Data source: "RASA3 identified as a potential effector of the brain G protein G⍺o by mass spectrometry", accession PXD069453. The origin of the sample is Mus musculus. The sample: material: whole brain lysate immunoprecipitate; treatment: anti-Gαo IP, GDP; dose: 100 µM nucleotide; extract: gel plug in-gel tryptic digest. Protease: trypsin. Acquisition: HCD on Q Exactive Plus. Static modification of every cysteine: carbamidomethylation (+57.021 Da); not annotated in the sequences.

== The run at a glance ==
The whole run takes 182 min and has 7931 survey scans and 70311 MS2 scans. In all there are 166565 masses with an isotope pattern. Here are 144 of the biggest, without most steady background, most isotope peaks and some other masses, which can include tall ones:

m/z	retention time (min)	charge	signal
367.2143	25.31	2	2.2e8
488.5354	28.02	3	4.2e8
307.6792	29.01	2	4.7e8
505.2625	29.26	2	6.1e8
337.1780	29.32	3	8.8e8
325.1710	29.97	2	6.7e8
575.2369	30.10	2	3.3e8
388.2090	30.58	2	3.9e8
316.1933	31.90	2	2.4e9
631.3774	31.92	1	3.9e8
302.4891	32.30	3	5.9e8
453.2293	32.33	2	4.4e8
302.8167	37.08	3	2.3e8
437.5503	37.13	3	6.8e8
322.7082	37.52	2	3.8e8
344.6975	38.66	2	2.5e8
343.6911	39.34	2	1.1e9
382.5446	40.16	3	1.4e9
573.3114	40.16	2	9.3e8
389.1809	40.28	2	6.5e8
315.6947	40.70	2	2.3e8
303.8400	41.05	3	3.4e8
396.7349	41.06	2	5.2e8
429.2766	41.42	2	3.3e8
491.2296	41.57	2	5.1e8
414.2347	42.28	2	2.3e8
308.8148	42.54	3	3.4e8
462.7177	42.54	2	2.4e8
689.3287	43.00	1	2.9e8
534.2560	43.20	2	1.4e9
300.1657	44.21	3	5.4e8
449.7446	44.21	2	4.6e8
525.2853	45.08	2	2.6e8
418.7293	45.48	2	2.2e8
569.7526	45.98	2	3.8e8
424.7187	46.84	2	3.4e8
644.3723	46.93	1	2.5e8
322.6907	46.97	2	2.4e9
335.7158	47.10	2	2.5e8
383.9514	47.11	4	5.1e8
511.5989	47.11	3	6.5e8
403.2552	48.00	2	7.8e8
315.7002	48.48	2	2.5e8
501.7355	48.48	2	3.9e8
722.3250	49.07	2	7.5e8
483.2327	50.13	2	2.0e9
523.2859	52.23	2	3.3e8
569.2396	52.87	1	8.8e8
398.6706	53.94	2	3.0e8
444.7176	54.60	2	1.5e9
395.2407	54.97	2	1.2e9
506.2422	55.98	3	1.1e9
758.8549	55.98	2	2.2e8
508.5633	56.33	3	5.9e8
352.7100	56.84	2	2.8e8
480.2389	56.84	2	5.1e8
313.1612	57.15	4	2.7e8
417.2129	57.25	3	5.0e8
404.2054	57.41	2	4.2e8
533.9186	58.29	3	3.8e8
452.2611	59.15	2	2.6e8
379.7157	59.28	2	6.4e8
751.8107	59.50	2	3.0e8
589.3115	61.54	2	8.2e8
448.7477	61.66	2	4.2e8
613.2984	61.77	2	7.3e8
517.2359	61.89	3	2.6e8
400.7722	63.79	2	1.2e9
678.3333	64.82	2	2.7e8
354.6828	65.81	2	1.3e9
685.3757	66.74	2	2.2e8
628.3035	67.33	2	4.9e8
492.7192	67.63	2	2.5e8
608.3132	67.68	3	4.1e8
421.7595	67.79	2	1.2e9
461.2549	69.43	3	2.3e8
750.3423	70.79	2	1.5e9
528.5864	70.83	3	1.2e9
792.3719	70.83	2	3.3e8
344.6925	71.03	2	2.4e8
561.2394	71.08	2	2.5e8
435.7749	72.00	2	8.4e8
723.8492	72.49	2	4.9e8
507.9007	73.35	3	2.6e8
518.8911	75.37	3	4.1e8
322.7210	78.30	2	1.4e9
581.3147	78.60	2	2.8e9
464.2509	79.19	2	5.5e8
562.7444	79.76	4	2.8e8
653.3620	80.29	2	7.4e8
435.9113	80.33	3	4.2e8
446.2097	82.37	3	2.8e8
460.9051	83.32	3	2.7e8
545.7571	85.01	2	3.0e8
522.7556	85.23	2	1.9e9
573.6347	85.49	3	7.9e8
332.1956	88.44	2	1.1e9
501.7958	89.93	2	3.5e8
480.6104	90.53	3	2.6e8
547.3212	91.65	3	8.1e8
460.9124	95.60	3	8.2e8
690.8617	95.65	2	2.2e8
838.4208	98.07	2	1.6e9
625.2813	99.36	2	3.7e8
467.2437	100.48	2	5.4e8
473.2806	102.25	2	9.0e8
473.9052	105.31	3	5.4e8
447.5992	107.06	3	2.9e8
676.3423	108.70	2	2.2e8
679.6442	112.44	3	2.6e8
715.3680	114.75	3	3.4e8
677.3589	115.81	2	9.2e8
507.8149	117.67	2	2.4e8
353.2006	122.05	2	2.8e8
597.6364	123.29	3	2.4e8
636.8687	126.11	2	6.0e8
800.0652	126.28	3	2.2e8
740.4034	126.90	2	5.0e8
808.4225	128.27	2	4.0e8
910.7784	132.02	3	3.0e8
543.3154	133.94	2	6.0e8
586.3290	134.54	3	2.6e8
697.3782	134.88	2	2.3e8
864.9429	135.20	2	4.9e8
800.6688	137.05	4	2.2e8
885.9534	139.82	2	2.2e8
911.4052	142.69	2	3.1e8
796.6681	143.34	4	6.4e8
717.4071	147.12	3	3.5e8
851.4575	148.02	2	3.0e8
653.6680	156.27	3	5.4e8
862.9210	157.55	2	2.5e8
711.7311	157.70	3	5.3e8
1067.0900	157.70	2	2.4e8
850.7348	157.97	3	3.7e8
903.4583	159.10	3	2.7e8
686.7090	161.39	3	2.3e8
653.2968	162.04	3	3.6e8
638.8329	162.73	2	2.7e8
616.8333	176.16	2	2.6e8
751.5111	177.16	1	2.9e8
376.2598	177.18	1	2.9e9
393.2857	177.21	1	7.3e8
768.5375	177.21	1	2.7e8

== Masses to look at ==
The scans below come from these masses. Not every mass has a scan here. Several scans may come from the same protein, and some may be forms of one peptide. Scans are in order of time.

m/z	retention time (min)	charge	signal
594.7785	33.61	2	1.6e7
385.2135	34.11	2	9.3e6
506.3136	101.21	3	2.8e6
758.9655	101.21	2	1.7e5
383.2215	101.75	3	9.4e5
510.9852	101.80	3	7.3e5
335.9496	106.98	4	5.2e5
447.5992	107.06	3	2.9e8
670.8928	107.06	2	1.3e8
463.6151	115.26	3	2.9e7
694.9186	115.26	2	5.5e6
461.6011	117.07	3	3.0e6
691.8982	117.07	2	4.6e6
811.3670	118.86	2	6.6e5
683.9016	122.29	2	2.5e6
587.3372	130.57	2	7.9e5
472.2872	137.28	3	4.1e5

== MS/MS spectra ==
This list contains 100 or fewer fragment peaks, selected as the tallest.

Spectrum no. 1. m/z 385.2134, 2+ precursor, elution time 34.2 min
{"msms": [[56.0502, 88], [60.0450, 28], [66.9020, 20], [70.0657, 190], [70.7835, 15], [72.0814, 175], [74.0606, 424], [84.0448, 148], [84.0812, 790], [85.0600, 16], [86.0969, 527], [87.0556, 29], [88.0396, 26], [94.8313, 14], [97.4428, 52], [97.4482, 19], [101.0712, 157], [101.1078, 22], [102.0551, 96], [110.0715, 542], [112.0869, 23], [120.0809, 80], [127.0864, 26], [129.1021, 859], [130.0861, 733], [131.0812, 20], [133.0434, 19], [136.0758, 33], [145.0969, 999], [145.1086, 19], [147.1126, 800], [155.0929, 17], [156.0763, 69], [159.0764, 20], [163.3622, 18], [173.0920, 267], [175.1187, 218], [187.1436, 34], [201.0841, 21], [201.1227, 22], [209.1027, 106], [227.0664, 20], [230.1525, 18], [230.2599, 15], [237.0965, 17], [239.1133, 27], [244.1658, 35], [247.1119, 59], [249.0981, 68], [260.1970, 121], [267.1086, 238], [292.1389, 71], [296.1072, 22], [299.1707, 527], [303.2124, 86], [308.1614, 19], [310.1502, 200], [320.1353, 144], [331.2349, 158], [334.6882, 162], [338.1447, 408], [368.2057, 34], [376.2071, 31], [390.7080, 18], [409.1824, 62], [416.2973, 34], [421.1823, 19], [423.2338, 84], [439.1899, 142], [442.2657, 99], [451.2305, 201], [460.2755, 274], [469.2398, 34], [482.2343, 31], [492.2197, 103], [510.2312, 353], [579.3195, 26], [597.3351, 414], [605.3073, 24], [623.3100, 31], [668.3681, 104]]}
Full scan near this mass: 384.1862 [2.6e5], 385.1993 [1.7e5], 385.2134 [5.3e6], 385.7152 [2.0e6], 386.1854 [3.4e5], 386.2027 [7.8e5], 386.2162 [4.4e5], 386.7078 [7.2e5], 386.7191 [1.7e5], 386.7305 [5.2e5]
Fragment ions:
145.0969: a2
129.1021: y1-H2O
147.1126: y1
84.0812: immonium K-NH3
130.0861: y1-NH3
110.0715: immonium H
86.0969: immonium L/I
299.1707: y5++
74.0606: a1
597.3351: y5
338.1447: internal AHE
510.2312: b5
460.2755: y4
173.0920: b2
267.1086: internal HE
451.2305: internal HEAL
310.1502: b3
334.6882: y6++
331.2349: y3
84.0448: immonium E-H2O
320.1353: internal AHE-H2O
439.1899: b4
260.1970: y2
209.1027: internal AH
668.3681: y6
492.2197: b5-H2O
442.2657: y4-H2O
102.0551: immonium E
292.1389: b3-H2O
249.0981: internal HE-H2O
409.1824: internal AHEA
623.3100: b6
376.2071: parent-H2O++
482.2343: a5
239.1133: internal HE-CO
579.3195: y5-H2O
605.3073: b6-H2O
101.1078: immonium K
421.1823: b4-H2O
Sequence: TAHEALK (99%)

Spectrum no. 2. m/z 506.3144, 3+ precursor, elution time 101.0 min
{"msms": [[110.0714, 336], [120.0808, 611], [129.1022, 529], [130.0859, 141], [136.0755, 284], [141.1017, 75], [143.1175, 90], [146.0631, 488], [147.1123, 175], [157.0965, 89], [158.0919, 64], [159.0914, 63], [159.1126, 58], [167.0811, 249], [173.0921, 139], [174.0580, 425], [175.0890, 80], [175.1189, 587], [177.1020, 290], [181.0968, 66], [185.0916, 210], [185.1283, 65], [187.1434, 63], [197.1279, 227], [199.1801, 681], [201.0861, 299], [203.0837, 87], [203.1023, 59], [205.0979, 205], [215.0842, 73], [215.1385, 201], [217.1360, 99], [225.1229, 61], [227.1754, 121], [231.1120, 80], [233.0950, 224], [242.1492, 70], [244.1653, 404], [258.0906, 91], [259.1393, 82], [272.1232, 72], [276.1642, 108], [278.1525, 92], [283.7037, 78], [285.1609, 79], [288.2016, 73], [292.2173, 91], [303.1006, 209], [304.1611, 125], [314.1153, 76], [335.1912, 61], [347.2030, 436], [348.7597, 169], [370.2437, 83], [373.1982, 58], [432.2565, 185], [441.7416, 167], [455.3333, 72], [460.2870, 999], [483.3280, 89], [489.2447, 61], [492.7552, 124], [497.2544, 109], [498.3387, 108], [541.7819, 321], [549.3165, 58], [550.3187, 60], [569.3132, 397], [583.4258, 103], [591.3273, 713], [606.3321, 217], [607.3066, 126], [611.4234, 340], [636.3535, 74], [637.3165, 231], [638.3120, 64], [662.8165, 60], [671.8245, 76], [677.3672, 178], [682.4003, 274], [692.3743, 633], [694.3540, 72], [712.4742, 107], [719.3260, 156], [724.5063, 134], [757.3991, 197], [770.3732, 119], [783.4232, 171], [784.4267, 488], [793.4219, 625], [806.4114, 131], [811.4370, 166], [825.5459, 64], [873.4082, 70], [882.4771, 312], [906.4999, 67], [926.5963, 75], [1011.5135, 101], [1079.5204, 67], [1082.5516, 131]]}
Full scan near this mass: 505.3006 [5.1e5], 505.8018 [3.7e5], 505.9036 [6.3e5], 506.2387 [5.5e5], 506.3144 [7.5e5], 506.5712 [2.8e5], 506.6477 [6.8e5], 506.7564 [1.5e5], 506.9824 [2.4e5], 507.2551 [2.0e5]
Fragment ions:
460.2870: y4
591.3273: y5
692.3743: y6
793.4219: y7
175.1189: y1
347.2030: y3
611.4234: b6
724.5063: b7
276.1642: y2
498.3387: b5
583.4258: a6
370.2437: internal LKGA
259.1393: y2-NH3
926.5963: b9
242.1492: internal GAI
906.4999: y8
158.0919: y1-NH3
825.5459: b8
Sequence: KLKGAILTTMLATR (99%)

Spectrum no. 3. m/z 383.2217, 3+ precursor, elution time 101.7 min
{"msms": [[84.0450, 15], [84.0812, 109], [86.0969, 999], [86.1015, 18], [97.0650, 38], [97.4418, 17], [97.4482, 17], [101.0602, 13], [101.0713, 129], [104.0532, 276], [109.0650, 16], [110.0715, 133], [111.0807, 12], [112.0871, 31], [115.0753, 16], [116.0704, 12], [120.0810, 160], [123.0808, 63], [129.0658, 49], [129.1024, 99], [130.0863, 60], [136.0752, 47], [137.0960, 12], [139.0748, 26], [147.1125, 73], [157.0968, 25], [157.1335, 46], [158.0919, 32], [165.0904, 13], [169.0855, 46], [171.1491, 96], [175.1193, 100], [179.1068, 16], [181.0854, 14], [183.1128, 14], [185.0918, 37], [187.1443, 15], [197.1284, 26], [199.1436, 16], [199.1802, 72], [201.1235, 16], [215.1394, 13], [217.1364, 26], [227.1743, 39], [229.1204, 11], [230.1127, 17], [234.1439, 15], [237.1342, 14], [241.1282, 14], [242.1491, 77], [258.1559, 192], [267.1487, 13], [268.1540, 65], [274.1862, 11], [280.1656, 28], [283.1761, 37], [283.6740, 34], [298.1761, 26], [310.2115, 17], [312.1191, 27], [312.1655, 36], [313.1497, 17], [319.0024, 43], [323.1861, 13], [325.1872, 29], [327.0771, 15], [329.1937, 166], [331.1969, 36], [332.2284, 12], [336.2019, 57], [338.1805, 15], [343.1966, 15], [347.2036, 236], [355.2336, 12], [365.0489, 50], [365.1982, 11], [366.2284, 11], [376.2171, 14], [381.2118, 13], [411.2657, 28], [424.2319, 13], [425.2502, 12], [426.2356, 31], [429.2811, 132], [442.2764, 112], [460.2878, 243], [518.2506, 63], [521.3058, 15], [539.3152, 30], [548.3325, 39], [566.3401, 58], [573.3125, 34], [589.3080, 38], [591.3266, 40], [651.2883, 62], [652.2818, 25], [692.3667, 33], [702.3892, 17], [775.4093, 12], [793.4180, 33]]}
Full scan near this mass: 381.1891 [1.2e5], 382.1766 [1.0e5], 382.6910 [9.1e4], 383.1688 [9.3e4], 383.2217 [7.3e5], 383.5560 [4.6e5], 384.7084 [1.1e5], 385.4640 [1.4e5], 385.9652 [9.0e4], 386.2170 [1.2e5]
Against scan 2, this peptide measures about 369.28 Da lighter. The peaks in common include scan 2's y1, y3, y4, y5, y6 and y7. Shifted by that mass: that scan's b5 to 129.0658 (b2 here), b6 to 242.1491 (b3 here), b7 to 355.2336 (b4 here).
Fragment ions:
86.0969: immonium L/I
104.0532: immonium M
460.2878: y4
347.2036: y3
258.1559: y2-H2O
329.1937: y3-H2O
101.0713: a2
442.2764: y4-H2O
175.1193: y1
242.1491: b3
199.1802: internal IL-CO
129.0658: b2
591.3266: y5
227.1743: internal IL
573.3125: y5-H2O
793.4180: y7
692.3667: y6
158.0919: y1-NH3
112.0871: immonium R-NH3
539.3152: b6-H2O
197.1284: internal LT-H2O
187.1443: internal LT-CO
338.1805: y6-NH3++
215.1394: internal LT
355.2336: b4
775.4093: y7-H2O
Sequence: GAILTTMLATR (99%)

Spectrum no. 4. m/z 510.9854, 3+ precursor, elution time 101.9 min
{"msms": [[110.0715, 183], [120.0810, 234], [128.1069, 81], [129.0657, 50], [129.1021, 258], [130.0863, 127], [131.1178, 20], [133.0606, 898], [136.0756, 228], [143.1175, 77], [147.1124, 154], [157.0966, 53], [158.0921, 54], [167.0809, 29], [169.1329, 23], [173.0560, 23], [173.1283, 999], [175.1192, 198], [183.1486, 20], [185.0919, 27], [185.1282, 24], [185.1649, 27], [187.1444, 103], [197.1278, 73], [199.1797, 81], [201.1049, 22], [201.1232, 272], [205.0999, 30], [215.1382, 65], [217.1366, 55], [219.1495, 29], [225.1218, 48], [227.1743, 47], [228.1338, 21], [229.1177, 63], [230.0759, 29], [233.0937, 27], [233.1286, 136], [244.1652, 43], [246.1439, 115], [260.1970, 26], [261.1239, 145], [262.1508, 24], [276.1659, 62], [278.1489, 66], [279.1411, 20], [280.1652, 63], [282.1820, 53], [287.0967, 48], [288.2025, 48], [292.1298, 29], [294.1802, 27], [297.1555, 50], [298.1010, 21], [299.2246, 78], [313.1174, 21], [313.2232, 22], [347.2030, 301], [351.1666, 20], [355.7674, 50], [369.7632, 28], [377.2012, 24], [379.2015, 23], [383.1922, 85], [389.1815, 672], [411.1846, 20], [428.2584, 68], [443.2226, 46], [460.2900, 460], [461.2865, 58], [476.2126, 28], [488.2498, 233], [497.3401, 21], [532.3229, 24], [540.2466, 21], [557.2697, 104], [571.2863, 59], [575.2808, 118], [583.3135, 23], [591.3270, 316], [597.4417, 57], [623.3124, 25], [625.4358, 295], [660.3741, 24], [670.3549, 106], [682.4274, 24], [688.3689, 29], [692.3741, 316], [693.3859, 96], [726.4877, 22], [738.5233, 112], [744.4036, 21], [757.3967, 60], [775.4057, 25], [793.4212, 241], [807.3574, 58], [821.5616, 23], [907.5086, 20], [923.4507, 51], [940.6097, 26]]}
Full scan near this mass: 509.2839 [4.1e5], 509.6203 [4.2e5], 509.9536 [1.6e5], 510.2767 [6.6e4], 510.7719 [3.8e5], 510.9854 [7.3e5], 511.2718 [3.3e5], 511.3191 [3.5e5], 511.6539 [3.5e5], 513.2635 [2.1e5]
Compared with scan 2, this peptide measures about 14.01 Da heavier. Recurring here: that scan's y1, y2, y3, y4, y5, y6 and y7. Moved by the same mass: that scan's b6 to 625.4358, b7 to 738.5233, b9 to 940.6097.
Fragment ions:
460.2900: y4
591.3270: y5
692.3741: y6
347.2030: y3
625.4358: b6
793.4212: y7
175.1192: y1
738.5233: b7
276.1659: y2
597.4417: a6
158.0921: y1-NH3
369.7632: b7++
940.6097: b9
775.4057: y7-H2O
821.5616: b8-H2O
313.2232: b6++
Sequence: KLK[Methyl]GAILTTMLATR (60%) or K[Methyl]LKGAILTTMLATR (25%)

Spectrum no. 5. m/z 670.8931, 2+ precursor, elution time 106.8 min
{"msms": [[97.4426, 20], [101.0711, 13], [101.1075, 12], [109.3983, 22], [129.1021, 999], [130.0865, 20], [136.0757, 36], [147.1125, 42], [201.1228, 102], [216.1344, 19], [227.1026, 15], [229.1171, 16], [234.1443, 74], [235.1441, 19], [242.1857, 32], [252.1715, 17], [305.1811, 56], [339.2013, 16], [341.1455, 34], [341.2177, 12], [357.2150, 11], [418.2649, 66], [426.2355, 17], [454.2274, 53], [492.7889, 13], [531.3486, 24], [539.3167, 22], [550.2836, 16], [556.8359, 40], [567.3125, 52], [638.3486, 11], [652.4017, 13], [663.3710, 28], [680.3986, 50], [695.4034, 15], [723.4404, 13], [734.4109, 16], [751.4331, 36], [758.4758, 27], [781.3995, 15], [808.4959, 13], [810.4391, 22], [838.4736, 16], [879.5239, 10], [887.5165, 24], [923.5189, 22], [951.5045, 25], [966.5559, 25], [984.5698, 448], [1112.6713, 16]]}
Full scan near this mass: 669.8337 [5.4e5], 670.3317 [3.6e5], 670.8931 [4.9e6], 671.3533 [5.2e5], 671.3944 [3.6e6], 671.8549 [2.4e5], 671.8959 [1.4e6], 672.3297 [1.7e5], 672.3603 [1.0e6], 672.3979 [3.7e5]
Fragment ions:
129.1021: y1-H2O
984.5698: y9
201.1228: a2
234.1443: y2
418.2649: y4
305.1811: y3
454.2274: internal PENL
567.3125: internal PENLL
680.3986: internal PENLLL
147.1125: y1
556.8359: y10++
341.1455: internal PEN
758.4758: y7
966.5559: y9-H2O
531.3486: y5
887.5165: y8
923.5189: b8
810.4391: b7
130.0865: y1-NH3
216.1344: y2-H2O
339.2013: b3-H2O
1112.6713: y10
229.1171: b2
492.7889: y9++
101.1075: immonium K
341.2177: internal NLL
357.2150: b3
Sequence: DLKPENLLLASK (99%)

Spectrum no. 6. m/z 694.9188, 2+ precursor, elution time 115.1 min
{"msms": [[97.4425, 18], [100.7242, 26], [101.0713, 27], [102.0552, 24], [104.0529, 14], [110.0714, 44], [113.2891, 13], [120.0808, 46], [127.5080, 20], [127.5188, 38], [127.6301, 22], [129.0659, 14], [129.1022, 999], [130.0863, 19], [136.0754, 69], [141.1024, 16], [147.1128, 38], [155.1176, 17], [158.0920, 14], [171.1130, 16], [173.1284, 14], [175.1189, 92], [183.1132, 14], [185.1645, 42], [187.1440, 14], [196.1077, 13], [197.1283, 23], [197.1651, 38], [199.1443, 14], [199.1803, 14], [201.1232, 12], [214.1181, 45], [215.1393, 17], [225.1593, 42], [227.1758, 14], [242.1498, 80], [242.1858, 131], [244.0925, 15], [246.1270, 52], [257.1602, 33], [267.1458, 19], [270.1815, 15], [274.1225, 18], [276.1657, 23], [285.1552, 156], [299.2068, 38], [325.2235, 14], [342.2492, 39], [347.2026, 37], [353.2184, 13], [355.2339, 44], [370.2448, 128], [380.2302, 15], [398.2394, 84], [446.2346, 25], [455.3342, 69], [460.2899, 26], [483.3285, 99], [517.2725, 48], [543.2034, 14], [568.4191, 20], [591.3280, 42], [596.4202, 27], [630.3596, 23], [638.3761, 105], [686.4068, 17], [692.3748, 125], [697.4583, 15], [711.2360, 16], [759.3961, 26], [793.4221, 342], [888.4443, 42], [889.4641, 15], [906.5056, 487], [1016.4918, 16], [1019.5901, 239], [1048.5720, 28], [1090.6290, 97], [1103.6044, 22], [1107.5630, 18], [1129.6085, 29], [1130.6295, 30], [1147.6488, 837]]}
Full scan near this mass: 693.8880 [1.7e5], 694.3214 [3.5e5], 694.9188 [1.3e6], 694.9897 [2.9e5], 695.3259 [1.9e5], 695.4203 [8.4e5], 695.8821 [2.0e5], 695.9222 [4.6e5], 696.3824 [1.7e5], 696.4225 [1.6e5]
Compared with scan 2, this peptide measures about 128.10 Da lighter. The peaks in common include scan 2's y1, y2, y3, y4, y5, y6, y7 and y8. Shifted by that mass: scan 2's b5 to 370.2448 (b4 here), b6 to 483.3285 (b5 here), b8 to 697.4583 (b7 here).
Fragment ions:
1147.6488: y11
906.5056: y8
793.4221: y7
1019.5901: y9
242.1858: b2
370.2448: b4
692.3748: y6
638.3761: y12++
483.3285: b5
1090.6290: y10
175.1189: y1
242.1498: internal GAI
455.3342: a5
355.2339: internal GAIL
591.3280: y5
225.1593: b2-NH3
342.2492: a4
299.2068: b3
347.2026: y3
257.1602: internal KGA
1130.6295: y11-NH3
101.0713: internal GA-CO
460.2899: y4
276.1657: y2
197.1283: internal LT-H2O
215.1393: internal LT
686.4068: parent-NH3++
697.4583: b7
199.1803: internal IL-CO
227.1758: internal IL
187.1440: internal LT-CO
158.0920: y1-NH3
104.0529: immonium M
129.0659: internal GA
353.2184: b4-NH3
Sequence: LKGAILTTMLATR (99%)

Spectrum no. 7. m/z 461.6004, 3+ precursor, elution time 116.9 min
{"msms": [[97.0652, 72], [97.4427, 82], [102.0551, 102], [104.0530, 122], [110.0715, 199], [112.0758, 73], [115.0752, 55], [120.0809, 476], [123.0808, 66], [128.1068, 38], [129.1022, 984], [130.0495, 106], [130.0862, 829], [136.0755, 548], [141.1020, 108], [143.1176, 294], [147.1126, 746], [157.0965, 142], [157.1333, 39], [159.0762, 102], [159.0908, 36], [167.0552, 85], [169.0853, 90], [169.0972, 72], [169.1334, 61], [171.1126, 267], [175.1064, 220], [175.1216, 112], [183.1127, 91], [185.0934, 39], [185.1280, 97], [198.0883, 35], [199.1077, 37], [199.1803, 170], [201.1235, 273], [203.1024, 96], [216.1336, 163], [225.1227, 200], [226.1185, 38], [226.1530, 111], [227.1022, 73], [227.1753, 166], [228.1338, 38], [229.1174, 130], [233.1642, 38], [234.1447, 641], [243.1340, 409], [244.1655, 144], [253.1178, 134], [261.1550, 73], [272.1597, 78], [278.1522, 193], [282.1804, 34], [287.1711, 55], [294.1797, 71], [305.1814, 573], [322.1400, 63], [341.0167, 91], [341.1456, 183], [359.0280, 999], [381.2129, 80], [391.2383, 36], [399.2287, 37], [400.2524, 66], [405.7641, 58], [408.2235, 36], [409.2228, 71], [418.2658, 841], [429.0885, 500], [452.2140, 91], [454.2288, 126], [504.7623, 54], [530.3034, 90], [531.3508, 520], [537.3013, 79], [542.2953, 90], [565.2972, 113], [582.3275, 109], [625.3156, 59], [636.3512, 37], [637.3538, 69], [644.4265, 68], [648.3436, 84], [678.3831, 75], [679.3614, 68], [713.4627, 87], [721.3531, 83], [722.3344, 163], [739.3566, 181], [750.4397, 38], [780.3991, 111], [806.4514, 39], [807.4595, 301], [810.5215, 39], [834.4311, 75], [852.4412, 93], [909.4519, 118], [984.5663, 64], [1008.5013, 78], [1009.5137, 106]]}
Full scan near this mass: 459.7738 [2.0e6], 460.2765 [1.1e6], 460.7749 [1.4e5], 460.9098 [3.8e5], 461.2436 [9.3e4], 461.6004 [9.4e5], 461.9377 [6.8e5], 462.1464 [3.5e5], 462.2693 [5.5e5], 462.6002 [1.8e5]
Compared with scan 5, this peptide measures about 42.01 Da heavier. The peaks in common include that scan's y1, y2, y3, y4, y5 and y9. Moved by the same mass: scan 5's b3 to 399.2287, b7 to 852.4412.
Fragment ions:
129.1022: y1-H2O
418.2658: y4
130.0862: y1-NH3
147.1126: y1
234.1447: y2
305.1814: y3
531.3508: y5
243.1340: a2
201.1235: y4-NH3++
341.1456: internal PEN
739.3566: b6
722.3344: b6-NH3
216.1336: y2-H2O
253.1178: b2-H2O
454.2288: internal PENL
130.0495: a1
102.0551: immonium E
852.4412: b7
721.3531: b6-H2O
381.2129: b3-H2O
272.1597: internal LAS
834.4311: b7-H2O
644.4265: y6
400.2524: y4-H2O
984.5663: y9
625.3156: b5
287.1711: y3-H2O
399.2287: b3
Sequence: [Acetyl]-DLKPENLLLASK (65%) or DLK[Acetyl]PENLLLASK (25%)

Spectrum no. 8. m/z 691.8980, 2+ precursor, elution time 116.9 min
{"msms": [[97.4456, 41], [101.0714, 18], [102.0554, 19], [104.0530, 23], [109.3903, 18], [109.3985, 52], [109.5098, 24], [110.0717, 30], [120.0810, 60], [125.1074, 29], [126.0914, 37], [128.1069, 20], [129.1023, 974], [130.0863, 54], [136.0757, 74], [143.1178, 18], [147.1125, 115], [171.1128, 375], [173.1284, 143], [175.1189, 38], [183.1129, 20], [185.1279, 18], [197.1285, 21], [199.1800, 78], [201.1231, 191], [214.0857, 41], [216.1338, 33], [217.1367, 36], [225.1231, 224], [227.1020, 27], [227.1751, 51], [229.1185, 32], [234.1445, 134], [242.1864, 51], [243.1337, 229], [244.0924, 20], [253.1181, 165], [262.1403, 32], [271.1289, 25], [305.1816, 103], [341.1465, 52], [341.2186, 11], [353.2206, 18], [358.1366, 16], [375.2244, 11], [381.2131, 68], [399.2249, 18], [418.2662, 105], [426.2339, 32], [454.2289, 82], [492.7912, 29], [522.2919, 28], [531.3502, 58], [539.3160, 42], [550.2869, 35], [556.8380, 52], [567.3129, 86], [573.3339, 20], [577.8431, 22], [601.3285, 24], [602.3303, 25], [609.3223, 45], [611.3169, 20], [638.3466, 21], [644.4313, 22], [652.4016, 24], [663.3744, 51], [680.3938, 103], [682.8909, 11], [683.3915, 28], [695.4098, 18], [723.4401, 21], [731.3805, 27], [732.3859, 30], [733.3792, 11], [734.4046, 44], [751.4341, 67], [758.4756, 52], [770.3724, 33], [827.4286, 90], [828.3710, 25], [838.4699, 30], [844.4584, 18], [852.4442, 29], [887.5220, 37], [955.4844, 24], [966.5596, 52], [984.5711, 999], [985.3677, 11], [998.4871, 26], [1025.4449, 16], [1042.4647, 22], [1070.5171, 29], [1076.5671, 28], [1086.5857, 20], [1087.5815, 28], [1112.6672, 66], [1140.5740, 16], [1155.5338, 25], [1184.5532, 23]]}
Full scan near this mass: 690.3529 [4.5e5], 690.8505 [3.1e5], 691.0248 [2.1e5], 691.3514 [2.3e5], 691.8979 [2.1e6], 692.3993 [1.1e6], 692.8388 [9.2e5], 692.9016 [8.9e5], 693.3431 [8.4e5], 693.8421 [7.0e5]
Compared with scan 5, the neutral mass is about 42.01 Da heavier. Recurring here: that scan's y4, y5, y7, y8, y9, y9++, y10 and y10++. Moved by the same mass: scan 5's b2 to 271.1289, b3 to 399.2249, b7 to 852.4442.
Fragment ions:
984.5711: y9
129.1023: y1-H2O
243.1337: a2
253.1181: b2-H2O
234.1445: y2
147.1125: y1
418.2662: y4
305.1816: y3
680.3938: internal PENLLL
567.3129: internal PENLL
454.2289: internal PENL
381.2131: b3-H2O
1112.6672: y10
531.3502: y5
130.0863: y1-NH3
758.4756: y7
966.5596: y9-H2O
556.8380: y10++
341.1465: internal PEN
887.5220: y8
216.1338: y2-H2O
852.4442: b7
492.7912: y9++
683.3915: parent-NH3++
271.1289: b2
644.4313: y6
102.0554: immonium E
399.2249: b3
682.8909: parent-H2O++
341.2186: internal NLL
Sequence: [Acetyl]-DLKPENLLLASK (80%)

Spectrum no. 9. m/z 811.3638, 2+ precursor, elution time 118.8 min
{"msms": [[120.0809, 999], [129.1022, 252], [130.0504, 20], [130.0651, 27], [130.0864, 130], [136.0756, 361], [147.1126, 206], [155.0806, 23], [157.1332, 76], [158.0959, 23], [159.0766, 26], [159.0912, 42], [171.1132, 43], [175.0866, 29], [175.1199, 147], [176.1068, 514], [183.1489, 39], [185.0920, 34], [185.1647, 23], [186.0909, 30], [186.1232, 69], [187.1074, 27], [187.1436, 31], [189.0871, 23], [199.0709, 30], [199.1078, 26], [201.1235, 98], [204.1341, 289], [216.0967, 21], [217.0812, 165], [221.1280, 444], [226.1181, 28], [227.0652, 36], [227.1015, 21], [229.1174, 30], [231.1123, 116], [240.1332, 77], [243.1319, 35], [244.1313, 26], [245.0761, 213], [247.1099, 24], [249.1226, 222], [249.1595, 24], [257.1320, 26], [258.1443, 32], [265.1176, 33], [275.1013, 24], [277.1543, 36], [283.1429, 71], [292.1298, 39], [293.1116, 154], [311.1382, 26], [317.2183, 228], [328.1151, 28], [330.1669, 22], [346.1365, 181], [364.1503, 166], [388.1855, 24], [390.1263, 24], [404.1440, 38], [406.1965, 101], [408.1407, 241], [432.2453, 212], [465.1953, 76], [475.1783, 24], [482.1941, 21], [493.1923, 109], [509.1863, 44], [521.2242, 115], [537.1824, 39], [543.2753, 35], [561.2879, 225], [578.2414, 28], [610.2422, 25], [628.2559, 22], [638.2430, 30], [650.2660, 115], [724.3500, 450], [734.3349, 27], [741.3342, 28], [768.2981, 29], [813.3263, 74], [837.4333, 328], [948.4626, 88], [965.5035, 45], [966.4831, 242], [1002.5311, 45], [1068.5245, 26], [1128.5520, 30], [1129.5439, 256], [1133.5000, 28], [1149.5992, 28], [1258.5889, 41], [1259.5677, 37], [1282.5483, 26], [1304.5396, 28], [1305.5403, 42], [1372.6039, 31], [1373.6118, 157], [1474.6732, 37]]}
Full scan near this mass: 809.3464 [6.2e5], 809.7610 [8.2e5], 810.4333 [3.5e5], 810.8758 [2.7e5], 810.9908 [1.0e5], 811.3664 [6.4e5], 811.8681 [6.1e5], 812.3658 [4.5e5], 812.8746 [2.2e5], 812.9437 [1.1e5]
Fragment ions:
120.0809: immonium F
724.3500: y6
221.1280: a2
136.0756: immonium Y
837.4333: y7
204.1341: y2
1129.5439: y9
129.1022: y1-H2O
966.4831: y8
408.1407: internal DEY
317.2183: y3
561.2879: y5
249.1226: b2
245.0761: internal DE
432.2453: y4
147.1126: y1
346.1365: b3-H2O
364.1503: b3
217.0812: internal TD
1373.6118: y11
293.1116: internal EY
130.0864: y1-NH3
231.1123: b2-H2O
521.2242: internal LYED
493.1923: b4
406.1965: internal YQ[Deamidated]L
201.1235: internal DI-CO
948.4626: y8-H2O
465.1953: a4
186.1232: y2-H2O
509.1863: internal TDEY
171.1132: internal IG
1258.5889: y10
537.1824: internal DEYQ[Deamidated]
227.0652: internal DE-H2O
277.1543: internal LY
243.1319: internal Q[Deamidated]L
543.2753: y5-H2O
265.1176: internal EY-CO
229.1174: internal DI
638.2430: b5-H2O
199.0709: internal TD-H2O
187.1074: y2-NH3
249.1595: internal LY-CO
275.1013: internal EY-H2O
390.1263: internal DEY-H2O
475.1783: b4-H2O
189.0871: internal TD-CO
Sequence: FTDEYQ[Deamidated]LYEDIGK (99%)

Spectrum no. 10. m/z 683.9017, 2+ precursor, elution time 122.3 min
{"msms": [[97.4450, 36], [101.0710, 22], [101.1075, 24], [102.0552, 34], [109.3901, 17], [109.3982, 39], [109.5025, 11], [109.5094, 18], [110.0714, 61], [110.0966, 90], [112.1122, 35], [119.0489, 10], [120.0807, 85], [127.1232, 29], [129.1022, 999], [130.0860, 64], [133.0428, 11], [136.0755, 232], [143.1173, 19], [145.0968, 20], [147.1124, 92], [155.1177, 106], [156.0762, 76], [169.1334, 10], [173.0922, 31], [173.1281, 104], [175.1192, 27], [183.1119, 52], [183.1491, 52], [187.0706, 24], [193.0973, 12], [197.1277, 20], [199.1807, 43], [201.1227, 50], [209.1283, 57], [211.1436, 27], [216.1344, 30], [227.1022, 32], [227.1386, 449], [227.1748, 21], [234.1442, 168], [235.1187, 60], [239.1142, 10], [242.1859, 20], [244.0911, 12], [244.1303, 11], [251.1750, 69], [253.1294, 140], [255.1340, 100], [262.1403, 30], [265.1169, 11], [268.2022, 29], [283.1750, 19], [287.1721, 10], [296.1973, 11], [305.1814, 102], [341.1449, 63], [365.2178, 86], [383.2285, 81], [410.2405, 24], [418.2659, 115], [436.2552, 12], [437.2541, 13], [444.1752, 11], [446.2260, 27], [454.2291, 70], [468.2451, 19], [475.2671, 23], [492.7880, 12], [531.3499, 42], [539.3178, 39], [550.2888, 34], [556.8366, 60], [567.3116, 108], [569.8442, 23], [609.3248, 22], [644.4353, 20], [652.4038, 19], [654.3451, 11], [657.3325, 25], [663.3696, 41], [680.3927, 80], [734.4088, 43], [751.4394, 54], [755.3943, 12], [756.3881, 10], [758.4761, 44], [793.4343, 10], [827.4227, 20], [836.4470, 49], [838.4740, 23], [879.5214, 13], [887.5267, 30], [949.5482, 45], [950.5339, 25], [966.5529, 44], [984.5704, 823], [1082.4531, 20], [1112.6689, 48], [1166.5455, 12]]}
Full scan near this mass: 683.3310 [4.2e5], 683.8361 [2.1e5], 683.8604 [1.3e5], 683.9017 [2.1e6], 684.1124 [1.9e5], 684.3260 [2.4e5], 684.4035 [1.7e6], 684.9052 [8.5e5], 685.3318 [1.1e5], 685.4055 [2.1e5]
Relative to scan 5, this peptide measures about 26.02 Da heavier. The peaks in common include scan 5's y4, y5, y7, y8, y9, y9++, y10 and y10++. Shifted by that mass: scan 5's b2 to 255.1340, b3 to 383.2285, b7 to 836.4470.
Fragment ions:
129.1022: y1-H2O
984.5704: y9
227.1386: a2
234.1442: y2
418.2659: y4
567.3116: internal PENLL
305.1814: y3
255.1340: b2
147.1124: y1
365.2178: b3-H2O
383.2285: b3
680.3927: internal PENLLL
454.2291: internal PENL
130.0860: y1-NH3
341.1449: internal PEN
556.8366: y10++
836.4470: b7
1112.6689: y10
758.4761: y7
966.5529: y9-H2O
199.1807: internal LL-CO
531.3499: y5
102.0552: immonium E
227.1022: internal PE
887.5267: y8
216.1344: y2-H2O
101.1075: immonium K
475.2671: b8++
609.3248: b5
227.1748: internal LL
644.4353: y6
242.1859: internal LK
492.7880: y9++
244.0911: internal EN
287.1721: y3-H2O
Sequence: [Delta:H(2)C(2)]-DLKPENLLLASK (85%)

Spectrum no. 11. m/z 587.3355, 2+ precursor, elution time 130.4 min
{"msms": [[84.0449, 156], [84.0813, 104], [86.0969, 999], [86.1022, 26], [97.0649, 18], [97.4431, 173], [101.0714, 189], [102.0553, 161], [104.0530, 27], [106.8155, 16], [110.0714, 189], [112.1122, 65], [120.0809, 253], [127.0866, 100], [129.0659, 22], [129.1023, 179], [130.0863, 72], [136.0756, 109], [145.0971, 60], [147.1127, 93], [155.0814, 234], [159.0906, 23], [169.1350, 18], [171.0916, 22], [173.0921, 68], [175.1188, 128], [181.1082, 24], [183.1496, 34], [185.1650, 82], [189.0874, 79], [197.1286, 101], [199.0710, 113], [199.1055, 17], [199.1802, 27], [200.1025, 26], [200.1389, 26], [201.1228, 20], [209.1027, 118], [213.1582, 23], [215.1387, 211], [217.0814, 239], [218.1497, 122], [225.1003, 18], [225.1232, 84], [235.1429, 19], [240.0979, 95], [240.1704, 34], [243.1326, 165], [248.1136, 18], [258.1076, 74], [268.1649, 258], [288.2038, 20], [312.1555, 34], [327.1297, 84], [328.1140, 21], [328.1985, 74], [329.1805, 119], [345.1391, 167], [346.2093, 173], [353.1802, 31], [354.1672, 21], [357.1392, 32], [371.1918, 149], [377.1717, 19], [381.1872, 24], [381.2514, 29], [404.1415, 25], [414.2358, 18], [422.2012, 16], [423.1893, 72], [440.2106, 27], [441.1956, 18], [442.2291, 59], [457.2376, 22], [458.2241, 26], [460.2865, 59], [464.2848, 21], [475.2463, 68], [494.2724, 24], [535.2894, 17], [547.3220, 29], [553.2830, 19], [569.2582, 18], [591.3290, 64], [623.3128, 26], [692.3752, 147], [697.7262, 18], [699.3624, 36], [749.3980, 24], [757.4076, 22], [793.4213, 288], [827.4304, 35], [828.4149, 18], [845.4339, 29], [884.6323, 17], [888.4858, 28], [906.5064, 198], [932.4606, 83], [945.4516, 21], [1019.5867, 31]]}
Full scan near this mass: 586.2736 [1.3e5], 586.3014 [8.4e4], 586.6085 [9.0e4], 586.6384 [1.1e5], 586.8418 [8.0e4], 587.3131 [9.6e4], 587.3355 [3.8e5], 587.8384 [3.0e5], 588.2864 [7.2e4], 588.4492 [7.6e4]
Against scan 3, this peptide measures about 26.01 Da heavier. The peaks in common include scan 3's y1, y4, y5, y6 and y7. Moved by the same mass: that scan's b2 to 155.0814, b3 to 268.1649, b4 to 381.2514.
Fragment ions:
86.0969: immonium L/I
793.4213: y7
268.1649: b3
155.0814: b2
906.5064: y8
84.0449: b1
692.3752: y6
175.1188: y1
127.0866: a2
591.3290: y5
460.2865: y4
240.1704: a3
1019.5867: y9
381.2514: b4
104.0530: immonium M
464.2848: b5-H2O
Sequence: [Delta:H(2)C(2)]-GAILTTMLATR (85%)

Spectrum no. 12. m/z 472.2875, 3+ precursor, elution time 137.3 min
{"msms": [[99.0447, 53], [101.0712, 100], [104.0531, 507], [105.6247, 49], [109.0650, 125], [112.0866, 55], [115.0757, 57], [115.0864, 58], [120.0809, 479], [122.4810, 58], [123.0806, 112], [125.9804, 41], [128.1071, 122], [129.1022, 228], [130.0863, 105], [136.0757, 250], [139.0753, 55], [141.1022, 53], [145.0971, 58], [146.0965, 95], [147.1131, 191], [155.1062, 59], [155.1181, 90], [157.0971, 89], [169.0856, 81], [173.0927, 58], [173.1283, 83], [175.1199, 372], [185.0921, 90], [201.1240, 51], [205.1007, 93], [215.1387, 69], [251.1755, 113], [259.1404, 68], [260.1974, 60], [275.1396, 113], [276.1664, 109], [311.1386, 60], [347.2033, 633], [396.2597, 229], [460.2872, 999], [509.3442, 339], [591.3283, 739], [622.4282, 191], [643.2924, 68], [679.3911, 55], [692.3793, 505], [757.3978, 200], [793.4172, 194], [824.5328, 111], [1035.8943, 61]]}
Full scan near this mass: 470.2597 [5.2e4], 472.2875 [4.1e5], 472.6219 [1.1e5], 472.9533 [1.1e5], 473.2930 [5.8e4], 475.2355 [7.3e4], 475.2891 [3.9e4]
Against scan 6, the neutral mass is about 26.02 Da heavier. Recurring here: that scan's y1, y2, y3, y4, y5, y6 and y7. Shifted by that mass: that scan's b4 to 396.2597, b5 to 509.3442.
Fragment ions:
460.2872: y4
591.3283: y5
347.2033: y3
104.0531: immonium M
692.3793: y6
175.1199: y1
509.3442: b5
396.2597: b4
793.4172: y7
622.4282: b6
251.1755: b2-NH3
276.1664: y2
215.1387: internal LT
259.1404: y2-NH3
145.0971: internal AT-CO
173.0927: internal AT
112.0866: immonium R-NH3
Sequence: [Delta:H(2)C(2)]-LKGAILTTMLATR (85%)

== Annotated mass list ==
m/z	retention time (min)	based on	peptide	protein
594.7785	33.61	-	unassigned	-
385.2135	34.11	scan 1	TAHEALK	Camk2b
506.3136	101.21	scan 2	KLKGAILTTMLATR	Camk2b (or a close relative)
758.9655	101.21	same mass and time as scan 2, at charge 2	KLKGAILTTMLATR	Camk2b (or a close relative)
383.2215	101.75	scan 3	GAILTTMLATR	Camk2b (or a close relative)
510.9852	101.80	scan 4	KLK[Methyl]GAILTTMLATR (site uncertain)	Camk2b (or a close relative)
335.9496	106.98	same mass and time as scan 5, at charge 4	DLKPENLLLASK	Camk2b (or a close relative)
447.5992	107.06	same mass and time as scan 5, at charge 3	DLKPENLLLASK	Camk2b (or a close relative)
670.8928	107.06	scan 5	DLKPENLLLASK	Camk2b (or a close relative)
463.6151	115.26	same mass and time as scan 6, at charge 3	LKGAILTTMLATR	Camk2b (or a close relative)
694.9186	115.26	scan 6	LKGAILTTMLATR	Camk2b (or a close relative)
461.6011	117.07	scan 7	[Acetyl]-DLKPENLLLASK (site uncertain)	Camk2b (or a close relative)
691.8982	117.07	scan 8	[Acetyl]-DLKPENLLLASK (uncertain)	Camk2b (or a close relative), if the peptide is right
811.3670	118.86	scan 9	FTDEYQ[Deamidated]LYEDIGK	Camk2b
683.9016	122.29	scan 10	[Delta:H(2)C(2)]-DLKPENLLLASK	Camk2b (or a close relative)
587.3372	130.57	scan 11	[Delta:H(2)C(2)]-GAILTTMLATR	Camk2b (or a close relative)
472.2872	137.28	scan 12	[Delta:H(2)C(2)]-LKGAILTTMLATR	Camk2b (or a close relative)

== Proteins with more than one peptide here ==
- Scans 1, 2, 3, 4, 5, 6, 7, 9, 10, 11 and 12: 6 peptides of Calcium/calmodulin-dependent protein kinase type II subunit beta (Camk2b, P28652). These scans cover residues 10-22, 136-147, 262-268 and 299-312 of its 542 residues. 4 of the peptides could also come from a close relative. Scan 8 may belong here too.